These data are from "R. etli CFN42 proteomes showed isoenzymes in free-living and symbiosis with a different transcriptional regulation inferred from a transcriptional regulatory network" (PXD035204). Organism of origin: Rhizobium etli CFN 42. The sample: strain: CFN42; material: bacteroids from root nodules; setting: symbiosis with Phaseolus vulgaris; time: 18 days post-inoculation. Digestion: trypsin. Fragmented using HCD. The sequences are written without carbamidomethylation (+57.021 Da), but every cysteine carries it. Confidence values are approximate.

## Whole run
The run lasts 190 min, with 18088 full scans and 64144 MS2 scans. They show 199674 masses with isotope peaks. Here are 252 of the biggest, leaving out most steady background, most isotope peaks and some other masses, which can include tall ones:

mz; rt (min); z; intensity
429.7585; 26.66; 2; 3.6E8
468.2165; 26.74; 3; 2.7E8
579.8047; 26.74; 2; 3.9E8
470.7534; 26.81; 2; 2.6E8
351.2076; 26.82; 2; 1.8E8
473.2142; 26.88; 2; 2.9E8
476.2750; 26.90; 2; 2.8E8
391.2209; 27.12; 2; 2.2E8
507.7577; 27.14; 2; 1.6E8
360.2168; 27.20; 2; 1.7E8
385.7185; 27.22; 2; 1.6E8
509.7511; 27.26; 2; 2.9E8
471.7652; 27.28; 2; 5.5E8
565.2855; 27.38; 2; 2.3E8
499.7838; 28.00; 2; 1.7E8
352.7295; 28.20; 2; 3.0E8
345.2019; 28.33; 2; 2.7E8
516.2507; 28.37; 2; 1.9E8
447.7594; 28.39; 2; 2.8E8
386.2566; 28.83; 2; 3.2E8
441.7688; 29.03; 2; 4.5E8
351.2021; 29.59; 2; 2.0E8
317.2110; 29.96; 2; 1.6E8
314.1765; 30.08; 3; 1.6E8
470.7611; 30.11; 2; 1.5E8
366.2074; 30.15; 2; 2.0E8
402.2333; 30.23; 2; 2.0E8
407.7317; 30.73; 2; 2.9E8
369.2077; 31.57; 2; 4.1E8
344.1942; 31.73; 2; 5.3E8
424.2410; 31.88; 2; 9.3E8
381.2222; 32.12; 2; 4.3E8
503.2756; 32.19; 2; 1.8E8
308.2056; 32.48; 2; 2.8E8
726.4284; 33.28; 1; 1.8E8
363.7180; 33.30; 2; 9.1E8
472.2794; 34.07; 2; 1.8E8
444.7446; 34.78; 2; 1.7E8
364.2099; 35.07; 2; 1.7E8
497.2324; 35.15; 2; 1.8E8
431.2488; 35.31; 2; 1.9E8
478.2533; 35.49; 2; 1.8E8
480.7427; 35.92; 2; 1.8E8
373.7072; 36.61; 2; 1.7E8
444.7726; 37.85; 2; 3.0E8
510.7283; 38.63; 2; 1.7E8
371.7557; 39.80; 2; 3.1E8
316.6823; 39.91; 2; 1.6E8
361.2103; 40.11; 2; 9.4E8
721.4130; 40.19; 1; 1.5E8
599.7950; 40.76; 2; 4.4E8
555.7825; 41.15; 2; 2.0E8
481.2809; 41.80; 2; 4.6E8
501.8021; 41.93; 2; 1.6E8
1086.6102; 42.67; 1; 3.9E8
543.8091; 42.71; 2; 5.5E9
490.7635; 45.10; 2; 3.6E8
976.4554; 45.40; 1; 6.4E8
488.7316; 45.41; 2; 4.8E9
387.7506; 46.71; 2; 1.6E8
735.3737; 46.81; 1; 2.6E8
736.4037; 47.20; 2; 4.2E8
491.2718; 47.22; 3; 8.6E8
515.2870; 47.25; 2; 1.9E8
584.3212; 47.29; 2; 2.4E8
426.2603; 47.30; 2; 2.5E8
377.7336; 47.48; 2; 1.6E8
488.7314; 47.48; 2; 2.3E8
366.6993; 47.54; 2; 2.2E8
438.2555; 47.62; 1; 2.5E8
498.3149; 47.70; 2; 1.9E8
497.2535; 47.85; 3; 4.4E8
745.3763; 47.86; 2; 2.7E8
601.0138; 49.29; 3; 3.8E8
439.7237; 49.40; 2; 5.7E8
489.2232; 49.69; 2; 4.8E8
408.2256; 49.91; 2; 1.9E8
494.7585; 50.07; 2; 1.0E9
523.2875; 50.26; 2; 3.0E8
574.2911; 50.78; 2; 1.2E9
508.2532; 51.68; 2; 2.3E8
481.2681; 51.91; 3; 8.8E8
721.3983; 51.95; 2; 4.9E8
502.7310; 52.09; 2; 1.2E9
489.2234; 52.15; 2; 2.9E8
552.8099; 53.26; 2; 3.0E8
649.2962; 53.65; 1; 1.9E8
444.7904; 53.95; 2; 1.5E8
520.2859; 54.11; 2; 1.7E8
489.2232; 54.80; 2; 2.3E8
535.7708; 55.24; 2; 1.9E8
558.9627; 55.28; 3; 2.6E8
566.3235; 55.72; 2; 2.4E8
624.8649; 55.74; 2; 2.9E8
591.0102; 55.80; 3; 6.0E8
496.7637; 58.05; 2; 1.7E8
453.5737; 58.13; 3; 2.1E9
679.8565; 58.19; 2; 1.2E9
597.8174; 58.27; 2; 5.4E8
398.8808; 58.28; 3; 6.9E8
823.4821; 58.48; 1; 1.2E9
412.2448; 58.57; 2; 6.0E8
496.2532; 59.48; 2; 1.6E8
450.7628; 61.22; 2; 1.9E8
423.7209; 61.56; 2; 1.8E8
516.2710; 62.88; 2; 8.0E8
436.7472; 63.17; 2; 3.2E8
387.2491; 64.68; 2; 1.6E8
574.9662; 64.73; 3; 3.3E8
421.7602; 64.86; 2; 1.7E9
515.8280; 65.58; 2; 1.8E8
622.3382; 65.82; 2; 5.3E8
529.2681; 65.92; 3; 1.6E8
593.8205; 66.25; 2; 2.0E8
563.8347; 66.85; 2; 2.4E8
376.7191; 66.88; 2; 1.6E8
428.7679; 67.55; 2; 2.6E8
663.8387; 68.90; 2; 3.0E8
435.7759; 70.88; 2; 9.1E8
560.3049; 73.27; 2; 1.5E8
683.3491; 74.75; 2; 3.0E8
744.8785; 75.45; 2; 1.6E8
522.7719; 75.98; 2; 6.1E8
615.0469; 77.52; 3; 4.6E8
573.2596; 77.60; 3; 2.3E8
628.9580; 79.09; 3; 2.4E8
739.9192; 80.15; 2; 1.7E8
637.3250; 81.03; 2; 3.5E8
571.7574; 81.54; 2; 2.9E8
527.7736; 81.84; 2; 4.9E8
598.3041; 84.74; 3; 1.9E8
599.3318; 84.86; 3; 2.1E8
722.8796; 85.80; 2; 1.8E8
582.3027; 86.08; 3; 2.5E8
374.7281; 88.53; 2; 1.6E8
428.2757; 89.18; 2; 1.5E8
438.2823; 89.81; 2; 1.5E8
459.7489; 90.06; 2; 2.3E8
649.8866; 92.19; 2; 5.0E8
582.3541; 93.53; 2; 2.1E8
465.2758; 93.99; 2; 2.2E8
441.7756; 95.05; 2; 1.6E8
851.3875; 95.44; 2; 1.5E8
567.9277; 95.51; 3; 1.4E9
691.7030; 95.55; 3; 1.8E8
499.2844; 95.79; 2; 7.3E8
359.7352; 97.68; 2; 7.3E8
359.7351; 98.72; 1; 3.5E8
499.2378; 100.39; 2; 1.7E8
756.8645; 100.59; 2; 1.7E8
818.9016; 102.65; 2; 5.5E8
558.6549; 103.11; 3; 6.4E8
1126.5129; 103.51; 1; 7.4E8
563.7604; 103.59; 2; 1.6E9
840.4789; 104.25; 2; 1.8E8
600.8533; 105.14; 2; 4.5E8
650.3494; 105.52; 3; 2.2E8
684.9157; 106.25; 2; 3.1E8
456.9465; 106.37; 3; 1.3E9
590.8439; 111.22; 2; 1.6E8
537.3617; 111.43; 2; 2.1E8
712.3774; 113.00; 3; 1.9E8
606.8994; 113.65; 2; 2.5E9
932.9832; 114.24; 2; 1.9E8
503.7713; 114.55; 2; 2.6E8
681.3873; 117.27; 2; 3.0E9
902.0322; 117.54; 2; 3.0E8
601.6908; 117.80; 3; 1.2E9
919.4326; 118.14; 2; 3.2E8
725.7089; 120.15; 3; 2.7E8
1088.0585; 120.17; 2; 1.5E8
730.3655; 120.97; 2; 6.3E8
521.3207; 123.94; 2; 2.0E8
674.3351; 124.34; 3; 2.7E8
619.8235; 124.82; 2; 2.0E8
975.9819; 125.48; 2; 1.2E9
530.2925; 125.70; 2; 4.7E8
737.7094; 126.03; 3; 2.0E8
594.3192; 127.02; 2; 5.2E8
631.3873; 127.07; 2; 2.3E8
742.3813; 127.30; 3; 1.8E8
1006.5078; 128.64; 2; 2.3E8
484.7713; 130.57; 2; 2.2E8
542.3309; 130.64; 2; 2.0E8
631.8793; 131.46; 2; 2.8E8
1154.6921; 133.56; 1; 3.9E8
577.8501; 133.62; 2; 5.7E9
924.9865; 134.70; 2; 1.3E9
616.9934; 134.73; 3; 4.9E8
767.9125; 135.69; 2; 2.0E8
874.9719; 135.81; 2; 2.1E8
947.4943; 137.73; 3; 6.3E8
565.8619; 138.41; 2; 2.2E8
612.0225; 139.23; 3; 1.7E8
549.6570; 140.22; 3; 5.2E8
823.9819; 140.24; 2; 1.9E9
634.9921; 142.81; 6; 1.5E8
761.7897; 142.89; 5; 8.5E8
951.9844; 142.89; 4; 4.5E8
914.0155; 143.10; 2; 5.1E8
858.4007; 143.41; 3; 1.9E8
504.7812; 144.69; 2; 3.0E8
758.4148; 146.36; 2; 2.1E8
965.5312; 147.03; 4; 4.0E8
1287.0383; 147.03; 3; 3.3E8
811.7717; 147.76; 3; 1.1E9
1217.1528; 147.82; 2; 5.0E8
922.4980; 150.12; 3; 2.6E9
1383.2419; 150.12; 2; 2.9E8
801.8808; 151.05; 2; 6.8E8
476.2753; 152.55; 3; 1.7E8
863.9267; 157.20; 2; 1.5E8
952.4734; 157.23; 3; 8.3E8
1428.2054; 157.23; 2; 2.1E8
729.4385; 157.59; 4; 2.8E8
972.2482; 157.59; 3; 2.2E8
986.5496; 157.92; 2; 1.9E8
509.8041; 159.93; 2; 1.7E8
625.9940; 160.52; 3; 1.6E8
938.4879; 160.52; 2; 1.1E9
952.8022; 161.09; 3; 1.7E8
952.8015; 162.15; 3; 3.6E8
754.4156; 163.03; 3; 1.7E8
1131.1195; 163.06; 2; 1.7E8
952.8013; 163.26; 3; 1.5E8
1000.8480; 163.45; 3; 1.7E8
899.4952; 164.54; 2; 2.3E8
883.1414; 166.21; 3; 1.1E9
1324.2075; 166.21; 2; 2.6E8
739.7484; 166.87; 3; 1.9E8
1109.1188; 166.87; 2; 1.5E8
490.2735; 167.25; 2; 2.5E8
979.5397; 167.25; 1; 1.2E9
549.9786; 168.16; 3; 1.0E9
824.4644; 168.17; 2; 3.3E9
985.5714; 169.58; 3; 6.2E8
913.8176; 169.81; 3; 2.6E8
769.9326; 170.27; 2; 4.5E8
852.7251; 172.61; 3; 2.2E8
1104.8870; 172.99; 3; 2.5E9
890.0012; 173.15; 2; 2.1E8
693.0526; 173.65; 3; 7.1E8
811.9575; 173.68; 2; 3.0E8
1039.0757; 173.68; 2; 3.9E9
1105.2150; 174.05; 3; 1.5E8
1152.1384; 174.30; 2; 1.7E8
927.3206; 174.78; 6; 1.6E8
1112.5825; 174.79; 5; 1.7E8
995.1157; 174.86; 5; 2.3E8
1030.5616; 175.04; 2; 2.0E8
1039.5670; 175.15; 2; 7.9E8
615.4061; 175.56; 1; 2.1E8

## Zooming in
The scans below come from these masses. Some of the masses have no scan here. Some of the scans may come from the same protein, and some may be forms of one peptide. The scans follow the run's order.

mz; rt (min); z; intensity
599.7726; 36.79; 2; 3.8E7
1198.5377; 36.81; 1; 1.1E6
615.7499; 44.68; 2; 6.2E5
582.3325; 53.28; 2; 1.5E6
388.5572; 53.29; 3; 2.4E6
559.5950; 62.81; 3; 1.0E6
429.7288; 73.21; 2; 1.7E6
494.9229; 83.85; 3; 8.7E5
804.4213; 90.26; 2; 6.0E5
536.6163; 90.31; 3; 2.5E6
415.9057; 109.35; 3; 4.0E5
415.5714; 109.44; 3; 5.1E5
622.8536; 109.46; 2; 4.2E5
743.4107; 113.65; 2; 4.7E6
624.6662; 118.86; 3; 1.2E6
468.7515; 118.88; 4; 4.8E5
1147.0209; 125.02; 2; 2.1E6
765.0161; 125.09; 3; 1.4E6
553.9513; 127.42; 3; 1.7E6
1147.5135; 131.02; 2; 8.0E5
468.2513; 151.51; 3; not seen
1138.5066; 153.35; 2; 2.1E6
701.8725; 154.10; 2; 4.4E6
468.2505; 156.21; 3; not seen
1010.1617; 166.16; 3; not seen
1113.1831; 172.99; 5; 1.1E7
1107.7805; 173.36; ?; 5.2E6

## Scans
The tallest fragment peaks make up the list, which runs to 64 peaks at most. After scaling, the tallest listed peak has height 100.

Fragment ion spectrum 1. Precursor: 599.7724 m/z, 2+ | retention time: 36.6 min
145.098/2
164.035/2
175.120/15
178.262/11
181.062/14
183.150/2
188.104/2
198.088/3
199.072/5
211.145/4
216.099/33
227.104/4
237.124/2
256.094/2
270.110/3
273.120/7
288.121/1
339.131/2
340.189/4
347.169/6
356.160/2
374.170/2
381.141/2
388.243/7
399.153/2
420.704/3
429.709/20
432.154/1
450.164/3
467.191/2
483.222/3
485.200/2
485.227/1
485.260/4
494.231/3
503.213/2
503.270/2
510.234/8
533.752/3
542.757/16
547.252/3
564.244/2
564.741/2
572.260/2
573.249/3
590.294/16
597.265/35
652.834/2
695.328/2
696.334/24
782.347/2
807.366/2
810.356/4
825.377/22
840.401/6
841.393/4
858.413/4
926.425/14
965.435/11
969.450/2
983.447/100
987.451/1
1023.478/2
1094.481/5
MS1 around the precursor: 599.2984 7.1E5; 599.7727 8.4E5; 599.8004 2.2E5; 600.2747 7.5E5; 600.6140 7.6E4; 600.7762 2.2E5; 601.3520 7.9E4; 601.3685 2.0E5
Likeliest peptide: SQGTEVSYGDR - very strong, 99%
From: Aspartate-semialdehyde dehydrogenase (asd, Q2K2U3)
What each peak is: 175.12 = y1 | 188.10 = a2 | 198.09 = b2-H2O | 199.07 = b2-NH3 | 216.10 = b2 | 256.09 = b3-NH3 | 270.11 = internal-GTE-H2O | 273.12 = b3 | 288.12 = internal-GTE | 347.17 = y3 | 356.16 = b4-H2O | 374.17 = b4 | 483.22 = y9-H2O++ | 485.20 = b5-H2O | 503.21 = b5 | 510.23 = y4 | 547.25 = y10-H2O++ | 597.27 = y5 | 696.33 = y6 | 807.37 = y7-H2O | 825.38 = y7 | 926.43 = y8 | 965.44 = y9-H2O | 983.45 = y9 | 1094.48 = y10-NH3

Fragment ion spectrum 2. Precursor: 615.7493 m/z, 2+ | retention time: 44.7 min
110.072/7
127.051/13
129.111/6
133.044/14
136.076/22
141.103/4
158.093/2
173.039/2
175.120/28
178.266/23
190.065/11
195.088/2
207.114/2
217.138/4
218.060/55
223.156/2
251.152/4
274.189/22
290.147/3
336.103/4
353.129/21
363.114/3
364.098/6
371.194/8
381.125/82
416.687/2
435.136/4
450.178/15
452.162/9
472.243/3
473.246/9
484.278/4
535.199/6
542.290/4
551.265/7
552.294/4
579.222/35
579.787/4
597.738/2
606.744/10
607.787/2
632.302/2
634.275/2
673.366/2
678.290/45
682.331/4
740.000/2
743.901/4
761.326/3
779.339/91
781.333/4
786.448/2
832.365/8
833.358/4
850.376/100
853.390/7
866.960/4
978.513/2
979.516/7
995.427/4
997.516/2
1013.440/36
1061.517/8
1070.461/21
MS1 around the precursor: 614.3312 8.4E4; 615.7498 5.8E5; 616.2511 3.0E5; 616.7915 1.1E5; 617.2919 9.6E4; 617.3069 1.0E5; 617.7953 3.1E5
Likeliest peptide: CGYATVECDR - very strong, 99%
From: Dipeptide ABC transporter, ATP-binding protein (dppDch1, Q2KC83)
What each peak is: 133.04 = a1 | 136.08 = imm Y | 158.09 = y1-NH3 | 175.12 = y1 | 190.07 = a2 | 218.06 = b2 | 290.15 = y2 | 353.13 = a3 | 363.11 = b3-H2O | 381.13 = b3 | 416.69 = y7-H2O++ | 450.18 = y3 | 452.16 = b4 | 535.20 = b5-H2O | 579.22 = y4 | 606.74 = precursor-H2O++ | 678.29 = y5 | 761.33 = y6-H2O | 779.34 = y6 | 832.37 = y7-H2O | 850.38 = y7 | 995.43 = y8-H2O | 1013.44 = y8 | 1070.46 = y9

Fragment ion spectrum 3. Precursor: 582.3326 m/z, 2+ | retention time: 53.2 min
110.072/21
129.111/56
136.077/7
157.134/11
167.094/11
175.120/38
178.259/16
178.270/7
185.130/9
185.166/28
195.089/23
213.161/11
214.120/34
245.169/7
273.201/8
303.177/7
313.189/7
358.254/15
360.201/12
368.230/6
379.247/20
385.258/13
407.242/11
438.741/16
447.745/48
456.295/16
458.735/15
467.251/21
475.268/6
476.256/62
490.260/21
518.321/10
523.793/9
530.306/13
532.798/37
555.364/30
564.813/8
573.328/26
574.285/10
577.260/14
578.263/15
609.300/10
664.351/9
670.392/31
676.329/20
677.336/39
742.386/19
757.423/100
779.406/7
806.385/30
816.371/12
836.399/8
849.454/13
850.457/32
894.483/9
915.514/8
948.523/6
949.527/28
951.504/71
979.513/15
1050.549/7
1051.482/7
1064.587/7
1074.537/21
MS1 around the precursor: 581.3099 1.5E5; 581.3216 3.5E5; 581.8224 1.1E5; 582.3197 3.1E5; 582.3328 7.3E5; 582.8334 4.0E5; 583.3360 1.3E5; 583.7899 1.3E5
Likeliest peptide: VLGHSDVAPIR - very strong, 99%
From: N-acetylmuramoyl-L-alanine amidase (RHE_CH02860, Q2K6A8)
What each peak is: 110.07 = imm H | 167.09 = internal-GH-CO | 175.12 = y1 | 185.17 = a2 | 195.09 = internal-GH | 213.16 = b2 | 368.23 = y3-NH3 | 379.25 = a4 | 385.26 = y3 | 407.24 = b4 | 447.75 = y8++ | 456.30 = y4 | 467.25 = y9-H2O++ | 476.26 = y9++ | 523.79 = y10-H2O++ | 532.80 = y10++ | 555.36 = y5 | 573.33 = precursor-H2O++ | 609.30 = b6 | 670.39 = y6 | 757.42 = y7 | 779.41 = b8 | 894.48 = y8 | 951.50 = y9 | 1064.59 = y10

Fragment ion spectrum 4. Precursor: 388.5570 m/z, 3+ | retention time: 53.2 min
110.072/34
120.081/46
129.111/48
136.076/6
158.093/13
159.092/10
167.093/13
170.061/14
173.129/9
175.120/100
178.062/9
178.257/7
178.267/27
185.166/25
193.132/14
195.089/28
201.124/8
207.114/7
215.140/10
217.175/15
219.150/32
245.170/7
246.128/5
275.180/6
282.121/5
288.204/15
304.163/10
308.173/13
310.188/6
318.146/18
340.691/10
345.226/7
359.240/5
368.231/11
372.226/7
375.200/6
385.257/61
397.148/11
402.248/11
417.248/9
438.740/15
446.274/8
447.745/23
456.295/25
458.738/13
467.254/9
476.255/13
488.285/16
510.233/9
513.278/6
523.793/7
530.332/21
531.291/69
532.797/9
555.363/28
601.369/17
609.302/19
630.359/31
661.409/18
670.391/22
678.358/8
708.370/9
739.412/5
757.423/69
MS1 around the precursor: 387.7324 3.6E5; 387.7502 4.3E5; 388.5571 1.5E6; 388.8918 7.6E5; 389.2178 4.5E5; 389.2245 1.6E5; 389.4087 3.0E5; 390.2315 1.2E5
The same neutral mass as scan 3, at another charge and at about the same time. Shared peaks include that scan's y3, y4, y5, y6, y7, y8++, y9++ and y10++.
Likeliest peptide: VLGHSDVAPIR - very strong, 99%
From: N-acetylmuramoyl-L-alanine amidase (RHE_CH02860, Q2K6A8)
What each peak is: 110.07 = imm H | 158.09 = y1-NH3 | 167.09 = internal-GH-CO | 175.12 = y1 | 185.17 = a2 | 193.13 = y3++ | 195.09 = internal-GH | 282.12 = internal-GHS | 288.20 = y2 | 308.17 = internal-LGH | 368.23 = y3-NH3 | 385.26 = y3 | 397.15 = internal-GHSD | 447.75 = y8++ | 456.30 = y4 | 467.25 = y9-H2O++ | 476.26 = y9++ | 523.79 = y10-H2O++ | 532.80 = y10++ | 555.36 = y5 | 609.30 = b6 | 670.39 = y6 | 708.37 = b7 | 739.41 = y7-H2O | 757.42 = y7

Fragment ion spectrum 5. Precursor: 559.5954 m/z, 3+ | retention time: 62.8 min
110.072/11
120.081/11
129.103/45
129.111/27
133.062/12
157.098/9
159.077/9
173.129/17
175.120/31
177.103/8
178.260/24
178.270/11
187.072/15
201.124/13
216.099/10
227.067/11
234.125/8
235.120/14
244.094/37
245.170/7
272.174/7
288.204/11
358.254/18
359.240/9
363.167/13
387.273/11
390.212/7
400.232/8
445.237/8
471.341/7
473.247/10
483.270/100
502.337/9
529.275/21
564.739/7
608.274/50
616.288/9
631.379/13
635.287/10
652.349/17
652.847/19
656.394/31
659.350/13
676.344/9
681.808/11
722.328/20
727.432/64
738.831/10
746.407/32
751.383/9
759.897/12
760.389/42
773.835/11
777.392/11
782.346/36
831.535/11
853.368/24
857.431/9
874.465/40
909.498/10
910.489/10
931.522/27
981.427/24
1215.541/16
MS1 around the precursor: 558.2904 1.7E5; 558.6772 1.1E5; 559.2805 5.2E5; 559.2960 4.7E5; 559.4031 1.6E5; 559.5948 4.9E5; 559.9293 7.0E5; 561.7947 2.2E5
Likeliest peptide: LSNFPHQMSGGMSQR - very strong, 99%
From: Dipeptide ABC transporter, ATP-binding protein (dppDch1, Q2KC83)
What each peak is: 110.07 = imm H | 120.08 = imm F | 173.13 = a2 | 175.12 = y1 | 201.12 = b2 | 390.21 = y3 | 608.27 = y11++ | 681.81 = y12++ | 722.33 = y7 | 738.83 = y13++ | 773.84 = y14-NH3++ | 782.35 = y14++ | 853.37 = y8 | 981.43 = y9 | 1215.54 = y11
Probably mixed in: DQQDETILR, 2+, precursor 559.28. Ions: 244.09 = b2 | 288.20 = y2 | 502.34 = y4 | 631.38 = y5 | 746.41 = y6 | 874.47 = y7

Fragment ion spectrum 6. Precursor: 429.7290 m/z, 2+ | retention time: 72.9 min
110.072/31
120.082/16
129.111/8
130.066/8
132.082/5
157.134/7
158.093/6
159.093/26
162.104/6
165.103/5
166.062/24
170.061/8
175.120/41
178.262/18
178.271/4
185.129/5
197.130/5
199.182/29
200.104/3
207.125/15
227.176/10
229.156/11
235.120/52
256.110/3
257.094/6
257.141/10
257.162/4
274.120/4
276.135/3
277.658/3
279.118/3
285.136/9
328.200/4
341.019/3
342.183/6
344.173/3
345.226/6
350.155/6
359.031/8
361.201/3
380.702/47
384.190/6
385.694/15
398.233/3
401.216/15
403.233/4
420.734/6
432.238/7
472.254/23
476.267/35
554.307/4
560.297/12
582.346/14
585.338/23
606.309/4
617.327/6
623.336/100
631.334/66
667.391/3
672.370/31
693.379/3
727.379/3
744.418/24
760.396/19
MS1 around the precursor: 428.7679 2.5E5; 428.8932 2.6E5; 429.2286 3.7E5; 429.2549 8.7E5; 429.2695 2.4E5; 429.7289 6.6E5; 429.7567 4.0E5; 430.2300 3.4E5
Likeliest peptide: WSIAPER - strong, 90%
From: N-acetylmuramoyl-L-alanine amidase (RHE_CH02860, Q2K6A8)
What each peak is: 158.09 = y1-NH3 | 159.09 = imm W | 175.12 = y1 | 256.11 = b2-H2O | 274.12 = b2 | 384.19 = y3-NH3 | 401.22 = y3 | 472.25 = y4 | 585.34 = y5 | 672.37 = y6

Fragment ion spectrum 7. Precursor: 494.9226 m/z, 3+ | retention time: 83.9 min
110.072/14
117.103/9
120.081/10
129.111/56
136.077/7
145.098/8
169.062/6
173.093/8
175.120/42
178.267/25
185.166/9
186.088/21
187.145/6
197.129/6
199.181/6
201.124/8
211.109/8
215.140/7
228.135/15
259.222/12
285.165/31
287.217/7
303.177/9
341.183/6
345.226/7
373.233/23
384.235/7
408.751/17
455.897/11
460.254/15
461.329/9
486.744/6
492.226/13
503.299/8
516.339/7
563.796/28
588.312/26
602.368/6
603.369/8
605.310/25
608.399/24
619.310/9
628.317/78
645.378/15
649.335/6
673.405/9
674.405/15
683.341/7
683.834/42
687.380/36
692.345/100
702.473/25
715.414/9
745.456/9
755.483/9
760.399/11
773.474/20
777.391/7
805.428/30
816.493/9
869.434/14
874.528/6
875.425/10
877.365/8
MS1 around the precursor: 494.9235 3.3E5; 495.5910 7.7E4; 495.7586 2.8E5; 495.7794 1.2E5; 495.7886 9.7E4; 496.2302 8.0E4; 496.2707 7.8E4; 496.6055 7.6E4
Likeliest peptide: VQETRPWYFTR - very strong, 99%
From: Ribonuclease protein (RHE_CH03787, Q2K3Q1)
What each peak is: 120.08 = imm F | 136.08 = imm Y | 175.12 = y1 | 211.11 = b2-NH3 | 228.14 = b2 | 563.80 = y8++ | 619.31 = y9-H2O++ | 628.32 = y9++ | 683.34 = y10-H2O++ | 683.83 = y10-NH3++ | 692.35 = y10++ | 869.43 = y6

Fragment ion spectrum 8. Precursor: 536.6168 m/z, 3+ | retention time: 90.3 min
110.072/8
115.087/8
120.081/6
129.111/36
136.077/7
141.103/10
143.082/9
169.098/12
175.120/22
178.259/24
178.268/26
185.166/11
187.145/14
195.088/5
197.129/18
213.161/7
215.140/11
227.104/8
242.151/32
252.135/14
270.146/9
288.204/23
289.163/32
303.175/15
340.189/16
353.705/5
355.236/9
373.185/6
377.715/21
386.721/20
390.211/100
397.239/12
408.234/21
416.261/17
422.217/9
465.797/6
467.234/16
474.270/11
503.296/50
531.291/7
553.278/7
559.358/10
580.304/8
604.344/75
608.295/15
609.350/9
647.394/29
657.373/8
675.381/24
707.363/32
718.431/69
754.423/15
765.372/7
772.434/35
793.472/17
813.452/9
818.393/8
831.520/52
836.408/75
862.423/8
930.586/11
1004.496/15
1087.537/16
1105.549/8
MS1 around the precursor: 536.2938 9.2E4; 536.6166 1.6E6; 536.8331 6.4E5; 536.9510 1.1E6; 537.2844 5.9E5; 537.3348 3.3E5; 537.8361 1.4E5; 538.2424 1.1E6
Likeliest peptide: AGVGHWVEPATITGGR - very strong, 99%
From: N-acetylmuramoyl-L-alanine amidase (RHE_CH02860, Q2K6A8)
What each peak is: 110.07 = imm H | 141.10 = internal-PA-CO | 169.10 = internal-PA | 175.12 = y1 | 187.15 = internal-TI-CO | 195.09 = internal-GH | 197.13 = internal-TI-H2O | 215.14 = internal-TI | 227.10 = internal-EP | 252.14 = internal-PAT-H2O | 270.15 = internal-PAT | 289.16 = y3 | 373.19 = y4-NH3 | 377.72 = y8-H2O++ | 386.72 = y8++ | 390.21 = y4 | 422.22 = b5 | 467.23 = b9++ | 503.30 = y5 | 553.28 = b11++ | 580.30 = a6 | 604.34 = y6 | 608.30 = b6 | 657.37 = y7-H2O | 675.38 = y7 | 707.36 = b7 | 754.42 = y8-H2O | 772.43 = y8 | 818.39 = b8-H2O | 836.41 = b8 | 1004.50 = b10 | 1087.54 = b11-H2O | 1105.55 = b11

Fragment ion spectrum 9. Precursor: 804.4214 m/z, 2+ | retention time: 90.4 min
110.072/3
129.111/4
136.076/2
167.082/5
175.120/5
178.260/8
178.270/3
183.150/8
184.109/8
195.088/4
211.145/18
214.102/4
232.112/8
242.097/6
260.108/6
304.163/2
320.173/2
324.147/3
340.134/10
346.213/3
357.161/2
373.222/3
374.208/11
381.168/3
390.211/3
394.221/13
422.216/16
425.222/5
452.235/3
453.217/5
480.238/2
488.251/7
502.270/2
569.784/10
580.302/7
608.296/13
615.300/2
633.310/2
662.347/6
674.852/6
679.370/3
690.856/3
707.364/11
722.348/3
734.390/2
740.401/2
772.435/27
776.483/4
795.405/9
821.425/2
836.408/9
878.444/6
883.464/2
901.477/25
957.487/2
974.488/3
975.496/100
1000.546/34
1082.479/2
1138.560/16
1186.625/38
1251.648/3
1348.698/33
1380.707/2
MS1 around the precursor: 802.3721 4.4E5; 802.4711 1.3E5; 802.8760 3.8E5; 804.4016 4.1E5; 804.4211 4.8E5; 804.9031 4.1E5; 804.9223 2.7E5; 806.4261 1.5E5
The same neutral mass as scan 8, at another charge and at about the same time. The peaks in common include scan 8's b5, b6, b7, b8, y1, y4 and y8.
Likeliest peptide: AGVGHWVEPATITGGR - very strong, 99%
From: N-acetylmuramoyl-L-alanine amidase (RHE_CH02860, Q2K6A8)
What each peak is: 110.07 = imm H | 175.12 = y1 | 381.17 = internal-GHW | 390.21 = y4 | 394.22 = a5 | 422.22 = b5 | 480.24 = internal-VGHW | 580.30 = a6 | 608.30 = b6 | 662.35 = y12++ | 679.37 = a7 | 690.86 = y13++ | 707.36 = b7 | 772.44 = y8 | 836.41 = b8 | 883.46 = y9-H2O | 901.48 = y9 | 1000.55 = y10 | 1186.63 = y11 | 1380.71 = y13

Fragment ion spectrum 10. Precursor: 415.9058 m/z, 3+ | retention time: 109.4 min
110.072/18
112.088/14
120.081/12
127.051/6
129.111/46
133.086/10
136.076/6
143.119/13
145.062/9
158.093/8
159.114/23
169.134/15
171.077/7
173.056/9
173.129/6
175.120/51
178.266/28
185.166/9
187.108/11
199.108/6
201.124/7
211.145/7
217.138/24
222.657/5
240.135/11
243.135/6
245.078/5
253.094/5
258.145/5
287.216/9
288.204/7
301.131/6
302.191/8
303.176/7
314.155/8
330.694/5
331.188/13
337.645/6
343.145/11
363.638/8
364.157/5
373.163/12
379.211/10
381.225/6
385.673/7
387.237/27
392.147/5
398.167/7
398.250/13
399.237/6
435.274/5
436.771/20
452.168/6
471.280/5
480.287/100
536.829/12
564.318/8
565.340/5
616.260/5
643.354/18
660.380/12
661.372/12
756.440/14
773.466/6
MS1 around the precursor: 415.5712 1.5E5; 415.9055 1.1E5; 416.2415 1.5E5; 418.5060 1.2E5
Likeliest peptide: DGLSVISELRR isolated at M+1 - very strong, 99%
From: Two-component response regulator protein (ragA, Q2KAN7)
What each peak is: 112.09 = imm R-NH3 | 145.06 = a2 | 158.09 = y1-NH3 | 173.06 = b2 | 175.12 = y1 | 222.66 = y3++ | 258.15 = a3 | 330.69 = y5++ | 381.23 = internal-ELR-H2O | 387.24 = y6++ | 399.24 = internal-ELR | 436.77 = y7++ | 471.28 = y8-H2O++ | 480.29 = y8++ | 536.83 = y9++ | 565.34 = y10++ | 643.35 = y5-NH3 | 660.38 = y5 | 756.44 = y6-NH3 | 773.47 = y6

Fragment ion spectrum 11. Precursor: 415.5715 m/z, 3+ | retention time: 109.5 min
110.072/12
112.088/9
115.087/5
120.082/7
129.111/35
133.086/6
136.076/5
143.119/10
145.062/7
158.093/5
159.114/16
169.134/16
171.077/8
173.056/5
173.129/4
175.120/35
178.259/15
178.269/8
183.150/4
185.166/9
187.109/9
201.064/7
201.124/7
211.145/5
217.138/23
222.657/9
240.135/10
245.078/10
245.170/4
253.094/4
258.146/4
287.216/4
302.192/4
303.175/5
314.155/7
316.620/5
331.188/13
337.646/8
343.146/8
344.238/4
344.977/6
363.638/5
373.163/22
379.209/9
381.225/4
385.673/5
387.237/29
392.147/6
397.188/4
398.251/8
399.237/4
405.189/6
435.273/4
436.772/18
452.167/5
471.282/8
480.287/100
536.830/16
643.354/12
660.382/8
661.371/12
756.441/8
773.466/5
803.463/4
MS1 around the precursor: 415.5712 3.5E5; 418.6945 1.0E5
Likeliest peptide: DGLSVISELRR - very strong, 99%
From: Two-component response regulator protein (ragA, Q2KAN7)
What each peak is: 112.09 = imm R-NH3 | 145.06 = a2 | 158.09 = y1-NH3 | 173.06 = b2 | 175.12 = y1 | 222.66 = y3++ | 258.15 = a3 | 381.23 = internal-ELR-H2O | 387.24 = y6++ | 399.24 = internal-ELR | 436.77 = y7++ | 471.28 = y8-H2O++ | 480.29 = y8++ | 536.83 = y9++ | 643.35 = y5-NH3 | 660.38 = y5 | 756.44 = y6-NH3 | 773.47 = y6

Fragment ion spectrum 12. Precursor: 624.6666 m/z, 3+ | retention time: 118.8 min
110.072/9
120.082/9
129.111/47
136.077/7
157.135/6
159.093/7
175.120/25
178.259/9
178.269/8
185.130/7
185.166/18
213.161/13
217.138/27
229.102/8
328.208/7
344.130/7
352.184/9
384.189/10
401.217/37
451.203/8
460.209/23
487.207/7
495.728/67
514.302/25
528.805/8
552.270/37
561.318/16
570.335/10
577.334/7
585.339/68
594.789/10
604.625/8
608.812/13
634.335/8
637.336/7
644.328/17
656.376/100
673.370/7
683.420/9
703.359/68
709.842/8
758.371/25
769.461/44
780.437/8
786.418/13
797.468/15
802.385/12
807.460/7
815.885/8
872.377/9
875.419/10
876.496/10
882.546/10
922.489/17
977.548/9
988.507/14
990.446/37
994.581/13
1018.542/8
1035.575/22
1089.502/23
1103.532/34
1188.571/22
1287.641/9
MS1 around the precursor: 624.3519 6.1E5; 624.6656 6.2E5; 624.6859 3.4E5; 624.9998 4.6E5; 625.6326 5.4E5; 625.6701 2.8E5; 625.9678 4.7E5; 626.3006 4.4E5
Likeliest peptide: DPHHPYTAALLAALPER - very strong, 99%
From: Dipeptide ABC transporter, ATP-binding protein (dppDch1, Q2KC83)
What each peak is: 110.07 = imm H | 136.08 = imm Y | 157.14 = internal-AL-CO | 175.12 = y1 | 185.13 = internal-AL | 384.19 = y3-NH3 | 401.22 = y3 | 451.20 = b8-H2O++ | 460.21 = b8++ | 487.21 = b4 | 495.73 = b9++ | 514.30 = y4 | 552.27 = b10++ | 585.34 = y5 | 608.81 = b11++ | 644.33 = b12++ | 656.38 = y6 | 769.46 = y7 | 882.55 = y8 | 990.45 = b9 | 1103.53 = b10

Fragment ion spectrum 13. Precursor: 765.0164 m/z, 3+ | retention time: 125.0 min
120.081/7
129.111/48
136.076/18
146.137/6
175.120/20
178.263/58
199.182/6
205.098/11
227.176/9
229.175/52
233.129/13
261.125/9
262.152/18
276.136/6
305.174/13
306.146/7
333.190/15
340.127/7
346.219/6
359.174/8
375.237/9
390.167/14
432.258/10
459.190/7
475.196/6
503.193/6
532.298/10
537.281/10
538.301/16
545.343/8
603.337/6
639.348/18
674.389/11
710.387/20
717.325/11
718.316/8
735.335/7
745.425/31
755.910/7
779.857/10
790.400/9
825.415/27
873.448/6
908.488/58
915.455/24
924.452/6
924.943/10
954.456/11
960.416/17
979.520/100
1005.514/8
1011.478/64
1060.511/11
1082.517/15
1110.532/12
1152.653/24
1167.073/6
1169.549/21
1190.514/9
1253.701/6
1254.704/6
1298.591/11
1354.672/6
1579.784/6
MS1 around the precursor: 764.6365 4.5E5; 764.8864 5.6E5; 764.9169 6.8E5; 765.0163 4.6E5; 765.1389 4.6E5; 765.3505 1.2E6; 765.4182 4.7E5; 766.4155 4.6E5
Likeliest peptide: ENGGYITPYESAGEDATYISR - very strong, 99%
From: Aspartate-semialdehyde dehydrogenase (asd, Q2K2U3)
What each peak is: 136.08 = imm Y | 175.12 = y1 | 262.15 = y2 | 340.13 = b4-H2O | 375.24 = y3 | 390.17 = internal-PYE | 503.19 = b5-H2O | 538.30 = y4 | 639.35 = y5 | 710.39 = y6 | 717.33 = b7-H2O | 735.34 = b7 | 779.86 = y14++ | 825.42 = y7 | 954.46 = y8 | 1011.48 = y9 | 1082.52 = y10 | 1169.55 = y11 | 1298.59 = y12

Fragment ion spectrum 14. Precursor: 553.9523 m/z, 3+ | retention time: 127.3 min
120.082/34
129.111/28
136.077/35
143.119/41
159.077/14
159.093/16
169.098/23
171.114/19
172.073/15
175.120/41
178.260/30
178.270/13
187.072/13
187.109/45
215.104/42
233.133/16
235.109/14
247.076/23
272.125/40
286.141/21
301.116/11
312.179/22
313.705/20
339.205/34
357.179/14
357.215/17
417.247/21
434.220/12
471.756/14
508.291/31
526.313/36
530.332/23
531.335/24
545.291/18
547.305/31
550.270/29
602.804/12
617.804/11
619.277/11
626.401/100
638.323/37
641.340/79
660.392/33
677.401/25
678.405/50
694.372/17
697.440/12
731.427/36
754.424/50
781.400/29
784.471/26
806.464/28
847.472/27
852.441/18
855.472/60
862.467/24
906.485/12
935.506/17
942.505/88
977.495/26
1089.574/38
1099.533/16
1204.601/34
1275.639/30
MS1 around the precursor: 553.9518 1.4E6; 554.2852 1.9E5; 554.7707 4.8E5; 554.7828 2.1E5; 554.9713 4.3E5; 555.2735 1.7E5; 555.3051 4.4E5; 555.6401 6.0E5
Likeliest peptide: VDGIADFSTIDTLHR - very strong, 99%
From: N-acetylmuramoyl-L-alanine amidase (RHE_CH02860, Q2K6A8)
What each peak is: 120.08 = imm F | 143.12 = internal-GI-CO | 159.08 = internal-AD-CO | 171.11 = internal-GI | 175.12 = y1 | 187.07 = internal-AD | 187.11 = a2 | 215.10 = b2 | 235.11 = internal-FS | 272.13 = b3 | 286.14 = internal-DGI | 312.18 = y2 | 357.18 = internal-DGIA | 471.76 = y8++ | 526.31 = y4 | 545.29 = y9++ | 602.80 = y10++ | 638.32 = y11++ | 641.34 = y5 | 754.42 = y6 | 855.47 = y7 | 942.51 = y8 | 1089.57 = y9 | 1204.60 = y10 | 1275.64 = y11

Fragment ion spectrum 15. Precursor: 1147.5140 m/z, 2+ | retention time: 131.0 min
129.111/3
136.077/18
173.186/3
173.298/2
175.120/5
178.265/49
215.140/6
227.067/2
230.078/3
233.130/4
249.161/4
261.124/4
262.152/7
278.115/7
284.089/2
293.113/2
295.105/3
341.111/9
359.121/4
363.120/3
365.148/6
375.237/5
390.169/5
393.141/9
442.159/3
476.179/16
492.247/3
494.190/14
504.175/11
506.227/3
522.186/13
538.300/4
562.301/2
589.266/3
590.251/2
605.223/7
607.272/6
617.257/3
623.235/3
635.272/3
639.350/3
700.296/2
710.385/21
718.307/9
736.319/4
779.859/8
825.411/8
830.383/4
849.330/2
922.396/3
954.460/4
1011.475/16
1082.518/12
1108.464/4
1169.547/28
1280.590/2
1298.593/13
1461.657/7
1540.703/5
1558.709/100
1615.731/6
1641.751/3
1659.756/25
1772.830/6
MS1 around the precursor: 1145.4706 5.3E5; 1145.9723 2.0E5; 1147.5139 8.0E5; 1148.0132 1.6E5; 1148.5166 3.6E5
Relative to scan 13, the neutral mass is about 0.99 Da heavier. The peaks in common include scan 13's y6, y7, y8, y9, y10, y11, y12 and y14++. Shifted by that mass: that scan's b7 to 736.32.
Likeliest peptide: EN[+0.9840]GGYITPYESAGEDATYISR - strong, 95%
From: Aspartate-semialdehyde dehydrogenase (asd, Q2K2U3)
What each peak is: 136.08 = imm Y | 175.12 = y1 | 215.14 = internal-IT | 227.07 = b2-H2O | 230.08 = internal-N[+0.9840]GG | 233.13 = internal-PY-CO | 261.12 = internal-PY | 262.15 = y2 | 278.12 = internal-GGY | 284.09 = b3-H2O | 293.11 = internal-YE | 341.11 = b4-H2O | 359.12 = b4 | 375.24 = y3 | 390.17 = internal-PYE | 393.14 = internal-N[+0.9840]GGY | 494.19 = a5 | 504.18 = b5-H2O | 522.19 = b5 | 538.30 = y4 | 607.27 = a6 | 617.26 = b6-H2O | 635.27 = b6 | 639.35 = y5 | 710.39 = y6 | 718.31 = b7-H2O | 736.32 = b7 | 779.86 = y14++ | 825.41 = y7 | 830.38 = y15++ | 954.46 = y8 | 1011.48 = y9 | 1082.52 = y10 | 1169.55 = y11 | 1280.59 = y12-H2O | 1298.59 = y12 | 1461.66 = y13 | 1540.70 = y14-H2O | 1558.71 = y14 | 1641.75 = y15-H2O | 1659.76 = y15 | 1772.83 = y16

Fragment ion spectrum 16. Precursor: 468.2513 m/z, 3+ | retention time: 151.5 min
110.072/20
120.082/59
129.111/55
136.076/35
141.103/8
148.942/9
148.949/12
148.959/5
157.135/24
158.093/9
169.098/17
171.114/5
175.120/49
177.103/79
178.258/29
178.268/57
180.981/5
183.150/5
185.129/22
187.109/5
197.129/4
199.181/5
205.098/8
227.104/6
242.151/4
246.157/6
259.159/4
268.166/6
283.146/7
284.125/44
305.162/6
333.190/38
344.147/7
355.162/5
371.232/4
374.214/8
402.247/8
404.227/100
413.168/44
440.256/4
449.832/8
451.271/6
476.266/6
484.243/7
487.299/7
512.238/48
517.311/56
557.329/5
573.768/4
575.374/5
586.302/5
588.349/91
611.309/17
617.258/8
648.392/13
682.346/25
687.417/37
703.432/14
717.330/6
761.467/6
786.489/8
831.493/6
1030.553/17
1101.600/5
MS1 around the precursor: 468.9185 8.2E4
Likeliest peptide: GFPADEVVALASAR - very strong, 99%
From: Aspartate-semialdehyde dehydrogenase (asd, Q2K2U3)
What each peak is: 120.08 = imm F | 141.10 = internal-PA-CO | 157.14 = internal-AL-CO | 158.09 = y1-NH3 | 169.10 = internal-PA | 171.11 = internal-VA | 175.12 = y1 | 177.10 = a2 | 185.13 = internal-AL | 205.10 = b2 | 246.16 = y2 | 259.16 = y5++ | 284.13 = internal-PAD | 333.19 = y3 | 344.15 = internal-DEV | 404.23 = y4 | 413.17 = internal-PADE | 512.24 = internal-PADEV | 517.31 = y5 | 588.35 = y6 | 611.31 = internal-PADEVV | 617.26 = b6 | 687.42 = y7 | 786.49 = y8 | 1030.55 = y10 | 1101.60 = y11

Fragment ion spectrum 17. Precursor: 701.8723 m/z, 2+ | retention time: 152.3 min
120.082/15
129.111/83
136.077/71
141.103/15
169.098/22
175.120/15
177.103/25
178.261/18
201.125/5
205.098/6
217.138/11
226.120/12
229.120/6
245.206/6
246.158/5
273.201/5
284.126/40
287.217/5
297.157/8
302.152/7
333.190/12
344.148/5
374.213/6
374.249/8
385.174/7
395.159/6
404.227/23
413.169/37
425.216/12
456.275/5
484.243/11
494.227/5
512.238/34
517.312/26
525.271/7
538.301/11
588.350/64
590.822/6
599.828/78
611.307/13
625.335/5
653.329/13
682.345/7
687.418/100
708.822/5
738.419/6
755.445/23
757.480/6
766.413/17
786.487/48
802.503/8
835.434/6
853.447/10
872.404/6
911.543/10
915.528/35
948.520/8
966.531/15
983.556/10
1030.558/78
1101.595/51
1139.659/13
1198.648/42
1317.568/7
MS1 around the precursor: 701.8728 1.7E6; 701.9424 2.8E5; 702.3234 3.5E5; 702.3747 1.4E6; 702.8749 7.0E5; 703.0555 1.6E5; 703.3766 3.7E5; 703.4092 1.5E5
Same neutral mass as scan 16, at another charge. The peaks in common include that scan's y3, y4, y5, y6, y7, y8, y10 and y11.
Likeliest peptide: GFPADEVVALASAR - very strong, 99%
From: Aspartate-semialdehyde dehydrogenase (asd, Q2K2U3)
What each peak is: 120.08 = imm F | 141.10 = internal-PA-CO | 169.10 = internal-PA | 175.12 = y1 | 177.10 = a2 | 201.13 = internal-EV-CO | 205.10 = b2 | 229.12 = internal-EV | 246.16 = y2 | 284.13 = internal-PAD | 302.15 = b3 | 333.19 = y3 | 344.15 = internal-DEV | 404.23 = y4 | 413.17 = internal-PADE | 512.24 = internal-PADEV | 517.31 = y5 | 588.35 = y6 | 590.82 = y12-H2O++ | 599.83 = y12++ | 611.31 = internal-PADEVV | 687.42 = y7 | 786.49 = y8 | 915.53 = y9 | 1030.56 = y10 | 1101.60 = y11 | 1198.65 = y12

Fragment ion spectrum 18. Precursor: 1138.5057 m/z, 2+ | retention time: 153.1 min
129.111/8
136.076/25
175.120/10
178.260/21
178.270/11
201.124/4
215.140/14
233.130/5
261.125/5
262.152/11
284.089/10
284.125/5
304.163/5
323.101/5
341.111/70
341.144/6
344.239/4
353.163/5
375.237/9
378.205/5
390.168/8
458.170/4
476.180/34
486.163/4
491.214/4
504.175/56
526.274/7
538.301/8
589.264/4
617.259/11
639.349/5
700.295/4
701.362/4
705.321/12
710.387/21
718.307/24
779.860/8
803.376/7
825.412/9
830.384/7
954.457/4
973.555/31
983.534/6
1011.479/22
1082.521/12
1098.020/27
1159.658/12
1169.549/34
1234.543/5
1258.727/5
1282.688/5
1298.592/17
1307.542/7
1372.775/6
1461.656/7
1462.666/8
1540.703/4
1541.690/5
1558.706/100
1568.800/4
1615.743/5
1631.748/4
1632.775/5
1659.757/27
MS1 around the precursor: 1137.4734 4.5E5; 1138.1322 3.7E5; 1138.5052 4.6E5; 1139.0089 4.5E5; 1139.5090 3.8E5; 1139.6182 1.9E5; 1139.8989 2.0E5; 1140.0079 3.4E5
Against scan 13, this peptide measures about 17.03 Da lighter. Shared peaks include that scan's y6, y7, y8, y9, y10, y11, y12 and y14++. Shifted by that mass: that scan's b7 to 718.31.
Likeliest peptide: EN[-17.0265]GGYITPYESAGEDATYISR - moderate, 70%
From: Aspartate-semialdehyde dehydrogenase (asd, Q2K2U3), if the peptide is right
What each peak is: 136.08 = imm Y | 175.12 = y1 | 201.12 = internal-IS | 215.14 = internal-IT | 233.13 = internal-PY-CO | 261.13 = internal-PY | 262.15 = y2 | 284.09 = b3 | 323.10 = b4-H2O | 341.11 = b4 | 375.24 = y3 | 378.21 = internal-YIT | 390.17 = internal-PYE | 476.18 = a5 | 486.16 = b5-H2O | 491.21 = internal-TPYE | 504.18 = b5 | 538.30 = y4 | 589.26 = a6 | 617.26 = b6 | 639.35 = y5 | 700.30 = b7-H2O | 710.39 = y6 | 718.31 = b7 | 779.86 = y14++ | 825.41 = y7 | 830.38 = y15++ | 954.46 = y8 | 1011.48 = y9 | 1082.52 = y10 | 1169.55 = y11 | 1298.59 = y12 | 1461.66 = y13 | 1462.67 = y13 M+1 | 1540.70 = y14-H2O | 1541.69 = y14-NH3 | 1558.71 = y14 | 1659.76 = y15

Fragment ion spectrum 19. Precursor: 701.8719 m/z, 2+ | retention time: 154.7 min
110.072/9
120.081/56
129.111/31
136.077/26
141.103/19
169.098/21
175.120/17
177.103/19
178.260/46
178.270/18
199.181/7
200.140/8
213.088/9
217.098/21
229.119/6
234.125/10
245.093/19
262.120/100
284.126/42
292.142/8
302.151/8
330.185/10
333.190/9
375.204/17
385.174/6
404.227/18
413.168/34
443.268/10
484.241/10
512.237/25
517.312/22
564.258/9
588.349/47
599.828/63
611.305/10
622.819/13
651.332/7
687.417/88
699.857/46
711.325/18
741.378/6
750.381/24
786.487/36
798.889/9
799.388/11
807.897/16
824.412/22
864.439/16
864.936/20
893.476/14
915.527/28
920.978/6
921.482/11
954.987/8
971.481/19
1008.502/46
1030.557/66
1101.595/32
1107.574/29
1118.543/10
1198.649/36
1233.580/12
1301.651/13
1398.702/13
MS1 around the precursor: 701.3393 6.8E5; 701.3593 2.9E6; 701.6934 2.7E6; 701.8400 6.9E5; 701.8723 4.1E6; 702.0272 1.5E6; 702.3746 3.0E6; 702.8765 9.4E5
The same precursor as scan 17, but 2 min later. Recurring here: scan 17's y6, y7, y8, y9, y10, y11, y12 and y12++.
Likeliest peptide: GFPADEVVALASAR - very strong, 99%
From: Aspartate-semialdehyde dehydrogenase (asd, Q2K2U3)
What each peak is: 120.08 = imm F | 175.12 = y1 | 177.10 = a2 | 302.15 = b3 | 333.19 = y3 | 404.23 = y4 | 413.17 = internal-PADE | 512.24 = internal-PADEV | 517.31 = y5 | 588.35 = y6 | 599.83 = y12++ | 611.31 = internal-PADEVV | 687.42 = y7 | 786.49 = y8 | 915.53 = y9 | 1030.56 = y10 | 1101.60 = y11 | 1198.65 = y12
Probably mixed in: APDFFLFTCQR, 2+, precursor 701.34. Ions: 169.10 = b2 | 284.13 = b3 | 564.26 = y4 | 711.33 = y5 | 824.41 = y6 | 971.48 = y7 | 1118.54 = y8 | 1233.58 = y9

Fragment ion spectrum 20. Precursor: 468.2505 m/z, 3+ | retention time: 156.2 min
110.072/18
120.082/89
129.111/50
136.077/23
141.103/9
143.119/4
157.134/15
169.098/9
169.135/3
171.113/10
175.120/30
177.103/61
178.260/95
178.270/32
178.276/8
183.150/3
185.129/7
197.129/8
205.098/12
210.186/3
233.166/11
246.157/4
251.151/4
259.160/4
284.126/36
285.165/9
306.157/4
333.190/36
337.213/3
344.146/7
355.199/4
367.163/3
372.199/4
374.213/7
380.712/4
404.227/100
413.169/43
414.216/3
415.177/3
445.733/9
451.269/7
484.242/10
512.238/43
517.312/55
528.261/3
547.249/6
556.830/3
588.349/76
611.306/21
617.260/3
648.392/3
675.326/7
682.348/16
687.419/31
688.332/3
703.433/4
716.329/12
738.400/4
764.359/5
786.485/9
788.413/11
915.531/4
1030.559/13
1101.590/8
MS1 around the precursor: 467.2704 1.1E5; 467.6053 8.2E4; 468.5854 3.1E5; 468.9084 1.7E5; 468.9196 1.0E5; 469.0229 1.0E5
Same neutral mass as scan 17, at another charge, but 4 min later. Recurring here: scan 17's y4, y5, y6, y7, y8, y9, y10 and y11.
Likeliest peptide: GFPADEVVALASAR - very strong, 99%
From: Aspartate-semialdehyde dehydrogenase (asd, Q2K2U3)
What each peak is: 120.08 = imm F | 141.10 = internal-PA-CO | 143.12 = internal-VA-CO | 157.13 = internal-AL-CO | 169.10 = internal-PA | 171.11 = internal-VA | 175.12 = y1 | 177.10 = a2 | 185.13 = internal-AL | 205.10 = b2 | 246.16 = y2 | 259.16 = y5++ | 284.13 = internal-PAD | 333.19 = y3 | 344.15 = internal-DEV | 404.23 = y4 | 413.17 = internal-PADE | 512.24 = internal-PADEV | 517.31 = y5 | 588.35 = y6 | 611.31 = internal-PADEVV | 617.26 = b6 | 687.42 = y7 | 688.33 = a7 | 716.33 = b7 | 786.49 = y8 | 915.53 = y9 | 1030.56 = y10 | 1101.59 = y11

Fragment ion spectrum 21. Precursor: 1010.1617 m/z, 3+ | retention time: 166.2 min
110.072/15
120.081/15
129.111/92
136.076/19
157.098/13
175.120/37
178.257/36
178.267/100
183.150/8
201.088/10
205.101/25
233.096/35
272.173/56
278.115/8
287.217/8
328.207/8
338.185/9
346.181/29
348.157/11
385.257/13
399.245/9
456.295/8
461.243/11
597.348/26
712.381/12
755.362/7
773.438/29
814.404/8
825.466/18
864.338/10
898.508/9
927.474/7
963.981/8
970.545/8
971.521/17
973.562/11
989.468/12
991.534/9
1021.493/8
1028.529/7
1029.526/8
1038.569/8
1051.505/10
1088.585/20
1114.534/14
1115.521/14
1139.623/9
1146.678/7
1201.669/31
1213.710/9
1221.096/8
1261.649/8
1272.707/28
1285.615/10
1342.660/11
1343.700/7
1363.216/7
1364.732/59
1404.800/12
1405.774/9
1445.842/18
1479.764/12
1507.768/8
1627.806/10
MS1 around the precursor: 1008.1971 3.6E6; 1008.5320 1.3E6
Likeliest peptide: TMLLENVWDYHFDPQTNVIDVHVSR - very strong, 99%
From: Two-component response regulator protein (ragA, Q2KAN7)
What each peak is: 110.07 = imm H | 120.08 = imm F | 136.08 = imm Y | 175.12 = y1 | 205.10 = a2 | 233.10 = b2 | 346.18 = b3 | 597.35 = y5 | 712.38 = y6 | 825.47 = y7 | 963.98 = y16++ | 1021.49 = y17++ | 1038.57 = y9 | 1114.53 = y18++ | 1139.62 = y10 | 1221.10 = y20++ | 1285.62 = y21++ | 1364.73 = y12 | 1479.76 = y13

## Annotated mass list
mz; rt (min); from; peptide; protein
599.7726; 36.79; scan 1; SQGTEVSYGDR; asd
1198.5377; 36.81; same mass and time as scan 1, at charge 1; SQGTEVSYGDR; asd
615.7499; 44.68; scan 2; CGYATVECDR; dppDch1
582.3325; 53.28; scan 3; VLGHSDVAPIR; N-acetylmuramoyl-L-alanine amidase (Q2K6A8)
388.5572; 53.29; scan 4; VLGHSDVAPIR; N-acetylmuramoyl-L-alanine amidase (Q2K6A8)
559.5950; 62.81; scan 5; LSNFPHQMSGGMSQR; dppDch1
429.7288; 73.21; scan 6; WSIAPER; N-acetylmuramoyl-L-alanine amidase (Q2K6A8)
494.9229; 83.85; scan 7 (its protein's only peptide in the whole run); VQETRPWYFTR; Ribonuclease protein (Q2K3Q1) (rests on one peptide)
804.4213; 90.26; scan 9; AGVGHWVEPATITGGR; N-acetylmuramoyl-L-alanine amidase (Q2K6A8)
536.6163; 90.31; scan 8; AGVGHWVEPATITGGR; N-acetylmuramoyl-L-alanine amidase (Q2K6A8)
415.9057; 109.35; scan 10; DGLSVISELRR isolated at M+1; ragA
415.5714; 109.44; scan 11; DGLSVISELRR; ragA
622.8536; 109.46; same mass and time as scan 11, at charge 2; DGLSVISELRR; ragA
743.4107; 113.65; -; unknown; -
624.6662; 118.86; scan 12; DPHHPYTAALLAALPER; dppDch1
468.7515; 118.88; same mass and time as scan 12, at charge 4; DPHHPYTAALLAALPER; dppDch1
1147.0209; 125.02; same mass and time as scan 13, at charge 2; ENGGYITPYESAGEDATYISR; asd
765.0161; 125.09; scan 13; ENGGYITPYESAGEDATYISR; asd
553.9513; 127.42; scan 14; VDGIADFSTIDTLHR; N-acetylmuramoyl-L-alanine amidase (Q2K6A8)
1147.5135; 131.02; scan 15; EN[+0.9840]GGYITPYESAGEDATYISR; asd
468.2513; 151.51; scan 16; GFPADEVVALASAR; asd
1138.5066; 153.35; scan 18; EN[-17.0265]GGYITPYESAGEDATYISR (uncertain); asd, if the peptide is right
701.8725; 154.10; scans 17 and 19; GFPADEVVALASAR; asd
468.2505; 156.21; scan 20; GFPADEVVALASAR; asd
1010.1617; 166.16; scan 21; TMLLENVWDYHFDPQTNVIDVHVSR; ragA
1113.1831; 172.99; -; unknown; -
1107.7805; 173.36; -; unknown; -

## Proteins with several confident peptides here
- Scans 1, 13, 15, 16, 17, 19 and 20: 3 peptides of Aspartate-semialdehyde dehydrogenase (asd, Q2K2U3). These scans cover residues 26-50 and 276-296 of its 344 residues. Scan 18 may belong here too.
- Scans 2, 5 and 12: 3 peptides of Dipeptide ABC transporter, ATP-binding protein (dppDch1, Q2KC83). These scans cover residues 147-161, 244-260 and 290-299 of its 338 residues.
- Scans 3, 4, 6, 8, 9 and 14: 4 peptides of N-acetylmuramoyl-L-alanine amidase (RHE_CH02860, Q2K6A8). These scans cover residues 102-119, 135-150 and 201-215 of its 224 residues.
- Scans 10, 11 and 21: 2 peptides of Two-component response regulator protein (ragA, Q2KAN7). These scans cover residues 84-94 and 199-223 of its 251 residues.